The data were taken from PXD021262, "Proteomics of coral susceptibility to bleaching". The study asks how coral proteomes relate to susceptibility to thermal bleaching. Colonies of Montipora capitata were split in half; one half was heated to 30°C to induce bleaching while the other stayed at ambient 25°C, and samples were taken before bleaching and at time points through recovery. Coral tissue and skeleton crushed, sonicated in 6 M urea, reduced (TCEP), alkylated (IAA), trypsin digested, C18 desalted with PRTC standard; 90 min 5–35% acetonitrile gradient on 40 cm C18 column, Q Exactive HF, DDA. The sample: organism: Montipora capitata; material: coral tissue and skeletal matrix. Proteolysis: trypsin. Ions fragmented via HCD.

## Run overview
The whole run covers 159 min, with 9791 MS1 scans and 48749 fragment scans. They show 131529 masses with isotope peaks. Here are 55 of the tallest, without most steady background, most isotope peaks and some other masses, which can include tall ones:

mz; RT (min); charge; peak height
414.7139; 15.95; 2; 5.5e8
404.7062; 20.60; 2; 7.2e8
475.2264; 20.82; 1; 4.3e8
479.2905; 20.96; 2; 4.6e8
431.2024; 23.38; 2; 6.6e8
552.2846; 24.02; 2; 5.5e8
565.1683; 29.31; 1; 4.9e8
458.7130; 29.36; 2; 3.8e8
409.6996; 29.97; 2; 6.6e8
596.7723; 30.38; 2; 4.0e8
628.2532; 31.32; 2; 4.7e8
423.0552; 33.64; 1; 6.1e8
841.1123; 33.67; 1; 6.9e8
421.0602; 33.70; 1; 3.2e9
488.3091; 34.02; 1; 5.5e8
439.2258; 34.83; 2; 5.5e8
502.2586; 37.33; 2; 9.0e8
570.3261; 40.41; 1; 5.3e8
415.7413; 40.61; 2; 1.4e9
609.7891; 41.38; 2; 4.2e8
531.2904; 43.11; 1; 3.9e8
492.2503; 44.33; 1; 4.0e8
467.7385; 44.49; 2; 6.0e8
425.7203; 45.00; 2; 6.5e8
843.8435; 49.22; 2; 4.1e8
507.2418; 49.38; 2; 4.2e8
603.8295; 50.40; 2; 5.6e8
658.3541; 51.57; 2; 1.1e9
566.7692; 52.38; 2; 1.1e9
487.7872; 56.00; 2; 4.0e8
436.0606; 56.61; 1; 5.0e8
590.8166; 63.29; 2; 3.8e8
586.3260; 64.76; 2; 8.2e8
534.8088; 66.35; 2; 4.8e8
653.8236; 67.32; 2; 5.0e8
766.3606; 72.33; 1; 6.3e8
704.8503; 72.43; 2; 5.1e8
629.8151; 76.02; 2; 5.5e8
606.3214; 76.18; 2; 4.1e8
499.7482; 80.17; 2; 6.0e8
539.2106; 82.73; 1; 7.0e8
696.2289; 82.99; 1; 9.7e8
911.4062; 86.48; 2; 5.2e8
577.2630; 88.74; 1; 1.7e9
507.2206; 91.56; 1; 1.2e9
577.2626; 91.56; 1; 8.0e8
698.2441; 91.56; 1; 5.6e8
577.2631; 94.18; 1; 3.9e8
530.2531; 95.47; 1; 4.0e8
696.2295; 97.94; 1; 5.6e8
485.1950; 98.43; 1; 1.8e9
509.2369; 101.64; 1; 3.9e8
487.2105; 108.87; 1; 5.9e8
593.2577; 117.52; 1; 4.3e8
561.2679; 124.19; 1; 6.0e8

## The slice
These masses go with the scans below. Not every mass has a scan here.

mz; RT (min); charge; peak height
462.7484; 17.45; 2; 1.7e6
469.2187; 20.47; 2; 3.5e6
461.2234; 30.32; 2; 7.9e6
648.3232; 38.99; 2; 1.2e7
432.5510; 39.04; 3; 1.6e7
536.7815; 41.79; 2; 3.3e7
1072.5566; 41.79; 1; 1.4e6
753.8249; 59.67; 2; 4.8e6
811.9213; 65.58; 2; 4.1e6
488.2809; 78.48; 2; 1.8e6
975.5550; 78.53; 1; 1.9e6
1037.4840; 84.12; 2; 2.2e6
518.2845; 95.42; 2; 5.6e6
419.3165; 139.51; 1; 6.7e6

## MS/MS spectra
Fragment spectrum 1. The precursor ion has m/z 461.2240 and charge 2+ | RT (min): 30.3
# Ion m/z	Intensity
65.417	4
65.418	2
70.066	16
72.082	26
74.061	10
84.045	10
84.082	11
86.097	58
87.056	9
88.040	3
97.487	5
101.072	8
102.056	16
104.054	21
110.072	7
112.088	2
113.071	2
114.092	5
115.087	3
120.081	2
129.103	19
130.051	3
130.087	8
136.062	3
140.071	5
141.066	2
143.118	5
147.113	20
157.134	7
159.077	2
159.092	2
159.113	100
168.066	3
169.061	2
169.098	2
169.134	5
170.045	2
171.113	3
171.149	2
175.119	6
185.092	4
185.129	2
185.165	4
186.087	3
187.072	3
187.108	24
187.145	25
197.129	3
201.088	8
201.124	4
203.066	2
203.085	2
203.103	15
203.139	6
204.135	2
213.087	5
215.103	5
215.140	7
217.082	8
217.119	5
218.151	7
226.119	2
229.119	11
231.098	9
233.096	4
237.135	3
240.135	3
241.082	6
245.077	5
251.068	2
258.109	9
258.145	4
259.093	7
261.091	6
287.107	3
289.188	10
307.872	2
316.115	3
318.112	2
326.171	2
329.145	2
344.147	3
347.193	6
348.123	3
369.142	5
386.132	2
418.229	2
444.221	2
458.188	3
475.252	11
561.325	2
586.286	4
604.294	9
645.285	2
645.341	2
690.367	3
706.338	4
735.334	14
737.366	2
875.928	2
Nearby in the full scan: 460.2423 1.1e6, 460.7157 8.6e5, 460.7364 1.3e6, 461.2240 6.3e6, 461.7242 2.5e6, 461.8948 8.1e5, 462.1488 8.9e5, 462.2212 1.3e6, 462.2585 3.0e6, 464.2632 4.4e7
Best candidate: SVMEGEAAK (0.99)
Assigned peaks: 72.082 = imm V, 84.045 = imm E-H2O, 84.082 = imm K-NH3, 102.056 = imm E, 104.054 = imm M, 129.103 = y1-H2O, 130.087 = y1-NH3, 147.113 = y1, 159.113 = a2, 169.098 = b2-H2O, 187.108 = b2, 201.124 = y2-NH3, 218.151 = y2, 258.109 = GEA internal, 289.188 = y3, 316.115 = EGE internal, 318.112 = MEG internal, 329.145 = GEAA internal, 418.229 = y4, 475.252 = y5, 586.286 = y6-H2O, 604.294 = y6, 735.334 = y7

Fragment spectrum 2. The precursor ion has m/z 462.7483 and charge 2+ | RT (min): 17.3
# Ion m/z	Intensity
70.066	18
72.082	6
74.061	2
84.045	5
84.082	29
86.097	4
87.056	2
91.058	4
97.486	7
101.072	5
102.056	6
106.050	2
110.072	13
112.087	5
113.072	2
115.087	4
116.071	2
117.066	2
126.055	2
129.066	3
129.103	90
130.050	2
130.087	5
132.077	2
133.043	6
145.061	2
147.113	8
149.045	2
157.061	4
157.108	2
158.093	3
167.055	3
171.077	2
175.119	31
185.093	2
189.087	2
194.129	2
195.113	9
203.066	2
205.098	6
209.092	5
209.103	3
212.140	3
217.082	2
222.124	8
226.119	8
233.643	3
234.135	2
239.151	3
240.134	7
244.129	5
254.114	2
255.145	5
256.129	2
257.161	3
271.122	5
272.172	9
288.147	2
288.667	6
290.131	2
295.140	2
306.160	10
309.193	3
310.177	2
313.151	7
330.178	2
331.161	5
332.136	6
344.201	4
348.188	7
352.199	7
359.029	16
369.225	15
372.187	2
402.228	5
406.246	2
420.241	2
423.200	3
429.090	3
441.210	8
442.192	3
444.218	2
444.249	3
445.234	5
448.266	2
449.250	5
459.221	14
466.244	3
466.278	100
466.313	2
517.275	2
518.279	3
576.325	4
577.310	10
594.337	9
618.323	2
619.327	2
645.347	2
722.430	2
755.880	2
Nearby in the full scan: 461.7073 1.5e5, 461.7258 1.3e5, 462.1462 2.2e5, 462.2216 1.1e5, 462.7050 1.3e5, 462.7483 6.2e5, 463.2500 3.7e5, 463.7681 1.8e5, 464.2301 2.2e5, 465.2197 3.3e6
Best candidate: KDSQRYK (0.95)
Assigned peaks: 84.045 = imm Q-NH3, 84.082 = imm K-NH3, 101.072 = imm Q, 112.087 = imm R-NH3, 129.103 = y1-H2O, 130.087 = y1-NH3, 147.113 = y1, 226.119 = b2-H2O, 244.129 = b2, 310.177 = y2, 313.151 = b3-H2O, 331.161 = b3, 441.210 = b4-H2O, 442.192 = b4-NH3, 448.266 = y3-H2O, 449.250 = y3-NH3, 459.221 = b4, 466.278 = y3, 576.325 = y4-H2O, 577.310 = y4-NH3, 594.337 = y4

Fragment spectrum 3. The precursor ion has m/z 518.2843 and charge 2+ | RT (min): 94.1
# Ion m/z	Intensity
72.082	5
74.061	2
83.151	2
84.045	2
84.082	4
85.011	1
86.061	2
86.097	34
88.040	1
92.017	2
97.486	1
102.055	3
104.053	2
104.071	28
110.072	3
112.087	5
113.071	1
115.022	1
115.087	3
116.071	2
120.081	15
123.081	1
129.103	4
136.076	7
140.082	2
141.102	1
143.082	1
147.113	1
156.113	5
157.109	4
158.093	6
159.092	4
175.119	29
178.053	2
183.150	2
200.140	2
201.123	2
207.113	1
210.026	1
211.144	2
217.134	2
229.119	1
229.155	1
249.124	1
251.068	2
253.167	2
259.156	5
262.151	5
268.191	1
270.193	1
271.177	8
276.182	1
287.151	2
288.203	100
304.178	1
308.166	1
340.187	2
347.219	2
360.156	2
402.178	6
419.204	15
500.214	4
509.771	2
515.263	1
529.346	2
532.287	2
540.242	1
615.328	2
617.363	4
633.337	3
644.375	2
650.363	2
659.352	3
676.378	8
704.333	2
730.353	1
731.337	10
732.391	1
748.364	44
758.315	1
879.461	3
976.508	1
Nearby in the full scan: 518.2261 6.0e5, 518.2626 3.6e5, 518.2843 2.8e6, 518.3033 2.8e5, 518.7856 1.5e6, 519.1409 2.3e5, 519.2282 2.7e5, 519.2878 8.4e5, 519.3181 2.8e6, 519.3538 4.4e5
Best candidate: RFDLTDIR (0.99)
Assigned peaks: 74.061 = imm T, 86.097 = imm L/I, 88.040 = imm D, 112.087 = imm R-NH3, 120.081 = imm F, 157.109 = y1-H2O, 158.093 = y1-NH3, 175.119 = y1, 201.123 = DL-CO internal, 229.119 = DL internal, 270.193 = y2-H2O, 271.177 = y2-NH3, 276.182 = a2, 287.151 = b2-NH3, 288.203 = y2, 304.178 = b2, 308.166 = b5-H2O^2, 402.178 = b3-NH3, 419.204 = b3, 509.771 = p-NH3^2, 515.263 = b4-NH3, 532.287 = b4, 615.328 = b5-H2O, 617.363 = y5, 633.337 = b5, 730.353 = b6-H2O, 731.337 = b6-NH3, 732.391 = y6, 748.364 = b6, 879.461 = y7

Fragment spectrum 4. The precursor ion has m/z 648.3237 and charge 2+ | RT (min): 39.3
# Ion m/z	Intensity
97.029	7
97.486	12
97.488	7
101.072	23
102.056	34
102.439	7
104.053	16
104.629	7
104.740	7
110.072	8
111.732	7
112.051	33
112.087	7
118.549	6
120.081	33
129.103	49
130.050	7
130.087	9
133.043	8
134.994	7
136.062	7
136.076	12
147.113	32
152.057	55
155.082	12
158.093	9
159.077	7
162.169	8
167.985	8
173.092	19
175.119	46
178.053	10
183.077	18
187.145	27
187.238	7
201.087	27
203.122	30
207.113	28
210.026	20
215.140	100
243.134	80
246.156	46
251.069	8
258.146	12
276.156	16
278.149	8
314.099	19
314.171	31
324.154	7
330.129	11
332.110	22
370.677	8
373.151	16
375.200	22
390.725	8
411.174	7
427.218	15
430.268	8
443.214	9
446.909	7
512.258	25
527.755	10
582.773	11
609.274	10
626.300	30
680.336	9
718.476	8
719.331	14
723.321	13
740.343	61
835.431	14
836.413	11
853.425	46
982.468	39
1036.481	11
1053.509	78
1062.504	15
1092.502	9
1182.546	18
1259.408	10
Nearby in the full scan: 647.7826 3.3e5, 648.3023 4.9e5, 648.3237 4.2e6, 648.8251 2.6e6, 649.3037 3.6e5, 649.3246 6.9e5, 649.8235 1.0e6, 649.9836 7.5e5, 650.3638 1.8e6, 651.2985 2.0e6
Best candidate: LEAELNNHEAR (0.99)
Assigned peaks: 102.056 = imm E, 110.072 = imm H, 112.087 = imm R-NH3, 158.093 = y1-NH3, 173.092 = EA-CO internal, 175.119 = y1, 183.077 = EA-H2O internal, 201.087 = EA internal, 215.140 = a2, 243.134 = b2, 246.156 = y2, 314.171 = b3, 330.129 = EAE internal, 370.677 = y6^2, 375.200 = y3, 427.218 = y7^2, 443.214 = b4, 512.258 = y4, 582.773 = y10-H2O^2, 609.274 = y5-NH3, 626.300 = y5, 723.321 = y6-NH3, 740.343 = y6, 853.425 = y7, 982.468 = y8, 1036.481 = y9-NH3, 1053.509 = y9, 1182.546 = y10

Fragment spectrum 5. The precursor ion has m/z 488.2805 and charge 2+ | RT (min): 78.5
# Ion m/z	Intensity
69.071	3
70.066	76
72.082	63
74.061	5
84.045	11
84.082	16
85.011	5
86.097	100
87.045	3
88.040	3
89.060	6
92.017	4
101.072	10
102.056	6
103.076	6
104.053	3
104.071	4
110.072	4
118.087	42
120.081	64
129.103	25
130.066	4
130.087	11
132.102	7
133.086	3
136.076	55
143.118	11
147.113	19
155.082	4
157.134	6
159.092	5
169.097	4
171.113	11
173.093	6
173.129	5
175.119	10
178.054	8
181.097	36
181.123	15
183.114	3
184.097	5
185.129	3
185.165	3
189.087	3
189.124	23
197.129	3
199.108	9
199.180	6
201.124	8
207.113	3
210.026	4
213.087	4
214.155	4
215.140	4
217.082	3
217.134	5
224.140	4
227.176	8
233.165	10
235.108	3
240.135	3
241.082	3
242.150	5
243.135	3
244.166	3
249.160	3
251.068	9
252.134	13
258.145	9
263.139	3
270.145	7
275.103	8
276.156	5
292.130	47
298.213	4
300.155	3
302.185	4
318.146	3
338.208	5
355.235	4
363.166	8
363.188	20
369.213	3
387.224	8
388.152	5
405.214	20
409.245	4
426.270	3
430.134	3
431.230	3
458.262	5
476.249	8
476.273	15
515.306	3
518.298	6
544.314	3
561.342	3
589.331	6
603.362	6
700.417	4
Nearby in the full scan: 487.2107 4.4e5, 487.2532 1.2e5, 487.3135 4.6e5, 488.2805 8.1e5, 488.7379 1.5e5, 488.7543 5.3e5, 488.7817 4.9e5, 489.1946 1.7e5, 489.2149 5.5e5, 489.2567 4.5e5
Best candidate: YQILAPTAV (0.98)
Assigned peaks: 70.066 = imm P, 72.082 = imm V, 74.061 = imm T, 84.045 = imm Q-NH3, 86.097 = imm L/I, 101.072 = imm Q, 118.087 = y1, 136.076 = imm Y, 155.082 = TA-H2O internal, 157.134 = LA-CO internal, 169.097 = AP internal, 171.113 = y2-H2O, 173.093 = TA internal, 181.097 = PT-H2O internal, 185.129 = LA internal, 189.124 = y2, 199.108 = PT internal, 199.180 = IL-CO internal, 214.155 = QI-CO internal, 227.176 = IL internal, 242.150 = QI internal, 252.134 = APT-H2O internal, 270.145 = APT internal, 275.103 = b2-NH3, 292.130 = b2, 298.213 = ILA internal, 355.235 = QIL internal, 369.213 = y4-H2O, 387.224 = y4, 405.214 = b3, 426.270 = QILA internal, 458.262 = y5, 518.298 = b4, 561.342 = a5, 589.331 = b5

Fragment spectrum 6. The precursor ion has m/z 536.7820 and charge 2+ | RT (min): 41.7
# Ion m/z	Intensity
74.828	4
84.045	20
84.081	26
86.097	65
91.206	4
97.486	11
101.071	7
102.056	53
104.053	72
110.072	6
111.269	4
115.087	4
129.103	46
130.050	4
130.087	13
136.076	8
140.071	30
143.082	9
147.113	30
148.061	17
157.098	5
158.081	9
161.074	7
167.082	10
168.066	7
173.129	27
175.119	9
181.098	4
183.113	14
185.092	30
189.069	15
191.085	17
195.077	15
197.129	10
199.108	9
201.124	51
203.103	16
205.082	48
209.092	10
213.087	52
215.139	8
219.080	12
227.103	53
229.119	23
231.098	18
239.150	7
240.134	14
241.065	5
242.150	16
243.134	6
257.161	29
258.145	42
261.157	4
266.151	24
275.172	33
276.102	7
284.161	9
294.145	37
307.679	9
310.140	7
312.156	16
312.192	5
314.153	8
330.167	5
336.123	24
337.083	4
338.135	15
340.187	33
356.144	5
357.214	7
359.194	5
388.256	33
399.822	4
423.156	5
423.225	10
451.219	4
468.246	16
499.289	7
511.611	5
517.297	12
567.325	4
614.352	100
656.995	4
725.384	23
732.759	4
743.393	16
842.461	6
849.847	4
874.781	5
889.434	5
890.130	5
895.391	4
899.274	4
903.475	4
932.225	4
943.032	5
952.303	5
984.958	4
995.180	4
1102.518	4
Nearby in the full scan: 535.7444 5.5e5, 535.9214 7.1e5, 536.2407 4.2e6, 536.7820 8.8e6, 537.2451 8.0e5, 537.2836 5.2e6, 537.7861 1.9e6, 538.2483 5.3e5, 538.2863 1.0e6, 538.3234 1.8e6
Best candidate: ETVEPEIQK (0.99)
Assigned peaks: 84.045 = imm E-H2O, 84.081 = imm K-NH3, 86.097 = imm L/I, 101.071 = imm Q, 102.056 = a1, 129.103 = y1-H2O, 130.087 = y1-NH3, 147.113 = y1, 203.103 = a2, 213.087 = b2-H2O, 231.098 = b2, 257.161 = y2-H2O, 258.145 = y2-NH3, 275.172 = y2, 307.679 = y5^2, 312.156 = b3-H2O, 330.167 = b3, 338.135 = EPE-H2O internal, 340.187 = PEI internal, 356.144 = EPE internal, 388.256 = y3, 468.246 = PEIQ internal, 499.289 = y4-H2O, 517.297 = y4, 614.352 = y5, 725.384 = y6-H2O, 743.393 = y6, 842.461 = y7

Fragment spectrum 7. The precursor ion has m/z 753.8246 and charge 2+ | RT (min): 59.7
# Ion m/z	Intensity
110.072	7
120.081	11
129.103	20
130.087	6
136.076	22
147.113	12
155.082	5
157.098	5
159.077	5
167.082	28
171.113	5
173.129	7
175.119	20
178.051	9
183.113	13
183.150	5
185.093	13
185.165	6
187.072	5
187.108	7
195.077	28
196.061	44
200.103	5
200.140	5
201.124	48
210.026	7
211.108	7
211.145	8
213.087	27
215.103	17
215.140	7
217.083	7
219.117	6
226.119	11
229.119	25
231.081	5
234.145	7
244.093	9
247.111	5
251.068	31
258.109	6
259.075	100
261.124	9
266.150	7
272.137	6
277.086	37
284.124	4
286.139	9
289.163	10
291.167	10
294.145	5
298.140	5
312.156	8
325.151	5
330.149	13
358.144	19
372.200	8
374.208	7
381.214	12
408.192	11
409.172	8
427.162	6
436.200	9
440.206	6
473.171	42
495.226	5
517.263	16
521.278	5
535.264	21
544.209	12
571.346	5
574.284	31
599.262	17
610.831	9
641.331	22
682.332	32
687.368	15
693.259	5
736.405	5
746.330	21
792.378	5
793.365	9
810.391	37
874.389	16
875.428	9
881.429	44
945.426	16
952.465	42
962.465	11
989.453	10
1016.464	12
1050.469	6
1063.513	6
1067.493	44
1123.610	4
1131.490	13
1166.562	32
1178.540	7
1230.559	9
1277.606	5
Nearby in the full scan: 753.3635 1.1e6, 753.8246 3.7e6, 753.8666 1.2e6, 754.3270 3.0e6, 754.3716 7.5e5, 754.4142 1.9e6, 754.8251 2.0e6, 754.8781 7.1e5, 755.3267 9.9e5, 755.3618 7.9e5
Best candidate: EM[Oxidation]VDAAQFYM[Oxidation]NR (0.99)
Assigned peaks: 120.081 = imm F, 136.076 = imm Y, 175.119 = y1, 213.087 = b2-CH4SO, 258.109 = DAA internal, 259.075 = b2-H2O, 272.137 = y2-NH3, 277.086 = b2, 286.139 = VDA internal, 289.163 = y2, 312.156 = b3-CH4SO, 358.144 = b3-H2O, 372.200 = y3-CH4SO, 436.200 = y3, 473.171 = b4-H2O, 535.264 = y4-CH4SO, 544.209 = b5-H2O, 599.262 = y4, 682.332 = y5-CH4SO, 746.330 = y5, 810.391 = y6-CH4SO, 874.389 = y6, 881.429 = y7-CH4SO, 945.426 = y7, 952.465 = y8-CH4SO, 1016.464 = y8, 1067.493 = y9-CH4SO, 1131.490 = y9, 1166.562 = y10-CH4SO, 1230.559 = y10

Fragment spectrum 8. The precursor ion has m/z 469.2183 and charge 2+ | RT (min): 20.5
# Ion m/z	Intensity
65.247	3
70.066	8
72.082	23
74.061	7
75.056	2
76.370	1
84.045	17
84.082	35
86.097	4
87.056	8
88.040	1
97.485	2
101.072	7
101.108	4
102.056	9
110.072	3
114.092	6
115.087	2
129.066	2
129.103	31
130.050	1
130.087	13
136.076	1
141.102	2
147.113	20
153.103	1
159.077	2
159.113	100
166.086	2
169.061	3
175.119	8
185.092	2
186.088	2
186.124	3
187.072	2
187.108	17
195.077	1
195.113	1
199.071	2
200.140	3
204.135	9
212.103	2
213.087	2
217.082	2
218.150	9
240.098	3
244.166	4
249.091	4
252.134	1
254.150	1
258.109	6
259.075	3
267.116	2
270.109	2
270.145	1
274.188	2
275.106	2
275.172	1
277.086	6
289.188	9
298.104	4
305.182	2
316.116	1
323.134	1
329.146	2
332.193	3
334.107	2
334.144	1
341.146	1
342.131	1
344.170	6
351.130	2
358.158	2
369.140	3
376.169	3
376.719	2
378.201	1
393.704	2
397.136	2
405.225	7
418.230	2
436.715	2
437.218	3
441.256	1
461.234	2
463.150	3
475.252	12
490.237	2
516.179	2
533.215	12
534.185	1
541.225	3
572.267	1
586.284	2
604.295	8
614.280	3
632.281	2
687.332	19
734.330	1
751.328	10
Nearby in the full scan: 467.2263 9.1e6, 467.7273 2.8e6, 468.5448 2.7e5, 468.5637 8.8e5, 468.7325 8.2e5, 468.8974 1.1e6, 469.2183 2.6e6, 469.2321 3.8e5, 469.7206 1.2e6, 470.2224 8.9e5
Compared with scan 1, the neutral mass is about 15.99 Da heavier. Shared peaks include scan 1's b2, y1, y2, y3, y4, y5 and y6. Moved by the same mass: scan 1's y7 to 751.328.
Best candidate: SVM[Oxidation]EGEAAK (0.99)
Assigned peaks: 72.082 = imm V, 84.045 = imm E-H2O, 84.082 = imm K-NH3, 101.108 = imm K, 102.056 = imm E, 129.103 = y1-H2O, 130.087 = y1-NH3, 147.113 = y1, 159.113 = a2, 187.108 = b2, 200.140 = y2-H2O, 218.150 = y2, 240.098 = GEA-H2O internal, 258.109 = GEA internal, 270.145 = b3-CH4SO, 289.188 = y3, 298.104 = EGE-H2O internal, 316.116 = EGE internal, 329.146 = GEAA internal, 334.107 = M[Oxidation]EG internal, 334.144 = b3, 344.170 = y7-CH4SO^2, 376.169 = y7^2, 418.230 = y4, 437.218 = p-CH4SO^2, 463.150 = M[Oxidation]EGE internal, 475.252 = y5, 586.284 = y6-H2O, 604.295 = y6, 687.332 = y7-CH4SO, 751.328 = y7

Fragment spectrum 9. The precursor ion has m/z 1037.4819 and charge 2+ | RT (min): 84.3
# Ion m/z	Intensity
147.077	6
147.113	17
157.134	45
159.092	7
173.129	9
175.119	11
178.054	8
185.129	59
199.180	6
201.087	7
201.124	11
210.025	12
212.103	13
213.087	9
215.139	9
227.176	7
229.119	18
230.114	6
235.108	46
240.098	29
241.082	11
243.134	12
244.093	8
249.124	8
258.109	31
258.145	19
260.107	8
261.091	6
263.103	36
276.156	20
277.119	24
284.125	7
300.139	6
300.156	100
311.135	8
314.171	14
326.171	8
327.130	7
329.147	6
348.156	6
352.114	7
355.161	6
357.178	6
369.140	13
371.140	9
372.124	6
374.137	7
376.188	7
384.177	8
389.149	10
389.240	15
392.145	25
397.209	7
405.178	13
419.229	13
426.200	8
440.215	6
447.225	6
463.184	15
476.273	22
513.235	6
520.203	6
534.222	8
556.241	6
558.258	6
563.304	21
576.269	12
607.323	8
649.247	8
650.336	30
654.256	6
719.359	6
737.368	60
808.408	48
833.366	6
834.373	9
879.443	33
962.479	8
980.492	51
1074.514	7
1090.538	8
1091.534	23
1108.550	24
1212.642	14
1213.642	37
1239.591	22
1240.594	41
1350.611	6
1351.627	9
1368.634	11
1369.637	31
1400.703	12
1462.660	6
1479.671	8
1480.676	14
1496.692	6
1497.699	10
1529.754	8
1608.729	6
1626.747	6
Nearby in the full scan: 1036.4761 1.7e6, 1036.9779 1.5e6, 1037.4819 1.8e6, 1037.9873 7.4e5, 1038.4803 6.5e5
Best candidate: ALDFEQEM[Oxidation]NTAASSSSLEK (0.90)
Assigned peaks: 147.113 = y1, 157.134 = a2, 185.129 = b2, 212.103 = AAS-H2O internal, 230.114 = AAS internal, 258.145 = y2-H2O, 276.156 = y2, 300.156 = b3, 374.137 = DFE-H2O internal, 376.188 = LDF internal, 389.240 = y3, 392.145 = DFE internal, 405.178 = FEQ internal, 419.229 = a4, 447.225 = b4, 476.273 = y4, 520.203 = DFEQ internal, 534.222 = FEQE internal, 558.258 = b5-H2O, 563.304 = y5, 576.269 = b5, 650.336 = y6, 719.359 = y7-H2O, 737.368 = y7, 808.408 = y8, 833.366 = b7, 879.443 = y9, 962.479 = y10-H2O, 980.492 = y10

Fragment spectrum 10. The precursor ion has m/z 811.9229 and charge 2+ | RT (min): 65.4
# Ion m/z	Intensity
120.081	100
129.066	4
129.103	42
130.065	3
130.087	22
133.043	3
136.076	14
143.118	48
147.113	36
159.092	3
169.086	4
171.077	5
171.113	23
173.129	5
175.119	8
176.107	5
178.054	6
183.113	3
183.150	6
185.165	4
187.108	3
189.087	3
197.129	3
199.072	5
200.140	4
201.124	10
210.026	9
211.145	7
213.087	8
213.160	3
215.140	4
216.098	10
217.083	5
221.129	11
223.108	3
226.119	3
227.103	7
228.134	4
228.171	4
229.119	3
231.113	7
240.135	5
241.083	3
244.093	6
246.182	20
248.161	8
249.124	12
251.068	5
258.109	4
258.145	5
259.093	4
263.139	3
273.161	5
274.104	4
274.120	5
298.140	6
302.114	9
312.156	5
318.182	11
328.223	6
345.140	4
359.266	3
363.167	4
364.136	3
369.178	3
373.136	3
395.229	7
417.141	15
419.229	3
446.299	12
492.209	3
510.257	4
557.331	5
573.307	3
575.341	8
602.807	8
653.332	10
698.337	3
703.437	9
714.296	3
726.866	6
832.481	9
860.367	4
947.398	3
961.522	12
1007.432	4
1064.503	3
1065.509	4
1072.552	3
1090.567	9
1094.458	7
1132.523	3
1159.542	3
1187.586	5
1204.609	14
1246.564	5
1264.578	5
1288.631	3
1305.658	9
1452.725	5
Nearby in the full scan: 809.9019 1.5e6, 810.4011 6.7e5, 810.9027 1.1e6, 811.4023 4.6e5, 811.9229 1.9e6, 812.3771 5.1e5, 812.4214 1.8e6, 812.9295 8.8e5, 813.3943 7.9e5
Best candidate: GIFTNEEEKESIVK (0.99)
Assigned peaks: 120.081 = imm F, 129.103 = y1-H2O, 130.087 = y1-NH3, 143.118 = a2, 147.113 = y1, 171.113 = b2, 173.129 = SI-CO internal, 183.113 = SI-H2O internal, 185.165 = IV-CO internal, 189.087 = ES-CO internal, 199.072 = ES-H2O internal, 201.124 = SI internal, 213.160 = IV internal, 216.098 = TN internal, 217.083 = ES internal, 221.129 = FT-CO internal, 228.171 = y2-H2O, 231.113 = FT-H2O internal, 240.135 = EK-H2O internal, 241.083 = EE-H2O internal, 244.093 = NE internal, 246.182 = y2, 249.124 = FT internal, 258.145 = EK internal, 259.093 = EE internal, 318.182 = b3, 345.140 = TNE internal, 359.266 = y3, 363.167 = FTN internal, 373.136 = NEE internal, 419.229 = b4, 446.299 = y4, 492.209 = FTNE internal, 557.331 = y5-H2O, 575.341 = y5, 602.807 = y10^2, 653.332 = y11^2, 703.437 = y6, 726.866 = y12^2, 832.481 = y7, 961.522 = y8, 1072.552 = y9-H2O, 1090.567 = y9, 1187.586 = y10-NH3, 1204.609 = y10, 1246.564 = b11-H2O, 1264.578 = b11, 1288.631 = y11-NH3, 1305.658 = y11, 1452.725 = y12

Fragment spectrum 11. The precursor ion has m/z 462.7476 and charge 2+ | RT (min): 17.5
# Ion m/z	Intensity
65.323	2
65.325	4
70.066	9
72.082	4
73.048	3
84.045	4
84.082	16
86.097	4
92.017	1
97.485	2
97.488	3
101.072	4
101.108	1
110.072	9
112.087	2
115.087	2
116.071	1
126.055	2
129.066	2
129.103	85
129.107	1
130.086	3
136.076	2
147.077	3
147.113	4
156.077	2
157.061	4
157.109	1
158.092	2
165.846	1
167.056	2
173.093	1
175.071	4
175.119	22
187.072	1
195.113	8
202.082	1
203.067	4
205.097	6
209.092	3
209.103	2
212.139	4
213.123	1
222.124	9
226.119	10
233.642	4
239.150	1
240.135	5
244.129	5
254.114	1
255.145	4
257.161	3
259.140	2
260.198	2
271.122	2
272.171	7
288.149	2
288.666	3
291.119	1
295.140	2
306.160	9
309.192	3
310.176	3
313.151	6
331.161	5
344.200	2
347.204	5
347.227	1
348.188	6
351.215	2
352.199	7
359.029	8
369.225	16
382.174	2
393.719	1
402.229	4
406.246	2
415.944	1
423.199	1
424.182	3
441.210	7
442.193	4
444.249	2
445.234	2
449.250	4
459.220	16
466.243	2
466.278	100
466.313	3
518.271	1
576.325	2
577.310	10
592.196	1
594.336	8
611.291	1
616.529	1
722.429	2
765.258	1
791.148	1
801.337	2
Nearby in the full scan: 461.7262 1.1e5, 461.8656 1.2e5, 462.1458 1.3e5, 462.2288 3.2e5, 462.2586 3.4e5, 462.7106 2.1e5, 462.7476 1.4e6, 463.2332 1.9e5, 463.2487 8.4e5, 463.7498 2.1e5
The same precursor as scan 2 and at about the same time. The peaks in common include scan 2's b2, b3, b4, y1, y2, y3 and y4.
Best candidate: KDSQRYK (0.90)
Assigned peaks: 84.045 = imm Q-NH3, 84.082 = imm K-NH3, 101.072 = imm Q, 101.108 = a1, 112.087 = imm R-NH3, 129.103 = y1-H2O, 130.086 = y1-NH3, 136.076 = imm Y, 147.113 = y1, 226.119 = b2-H2O, 244.129 = b2, 310.176 = y2, 313.151 = b3-H2O, 331.161 = b3, 441.210 = b4-H2O, 442.193 = b4-NH3, 449.250 = y3-NH3, 459.220 = b4, 466.278 = y3, 576.325 = y4-H2O, 577.310 = y4-NH3, 594.336 = y4

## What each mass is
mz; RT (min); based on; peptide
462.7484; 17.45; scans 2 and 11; KDSQRYK
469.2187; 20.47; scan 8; SVM[Oxidation]EGEAAK
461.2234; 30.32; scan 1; SVMEGEAAK
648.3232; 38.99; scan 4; LEAELNNHEAR
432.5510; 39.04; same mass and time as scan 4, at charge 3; LEAELNNHEAR
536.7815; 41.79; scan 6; ETVEPEIQK
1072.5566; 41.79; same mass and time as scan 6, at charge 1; ETVEPEIQK
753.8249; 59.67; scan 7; EM[Oxidation]VDAAQFYM[Oxidation]NR
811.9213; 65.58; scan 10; GIFTNEEEKESIVK
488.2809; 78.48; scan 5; YQILAPTAV
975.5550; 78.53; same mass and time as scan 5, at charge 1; YQILAPTAV
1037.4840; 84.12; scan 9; ALDFEQEM[Oxidation]NTAASSSSLEK
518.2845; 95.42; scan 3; RFDLTDIR
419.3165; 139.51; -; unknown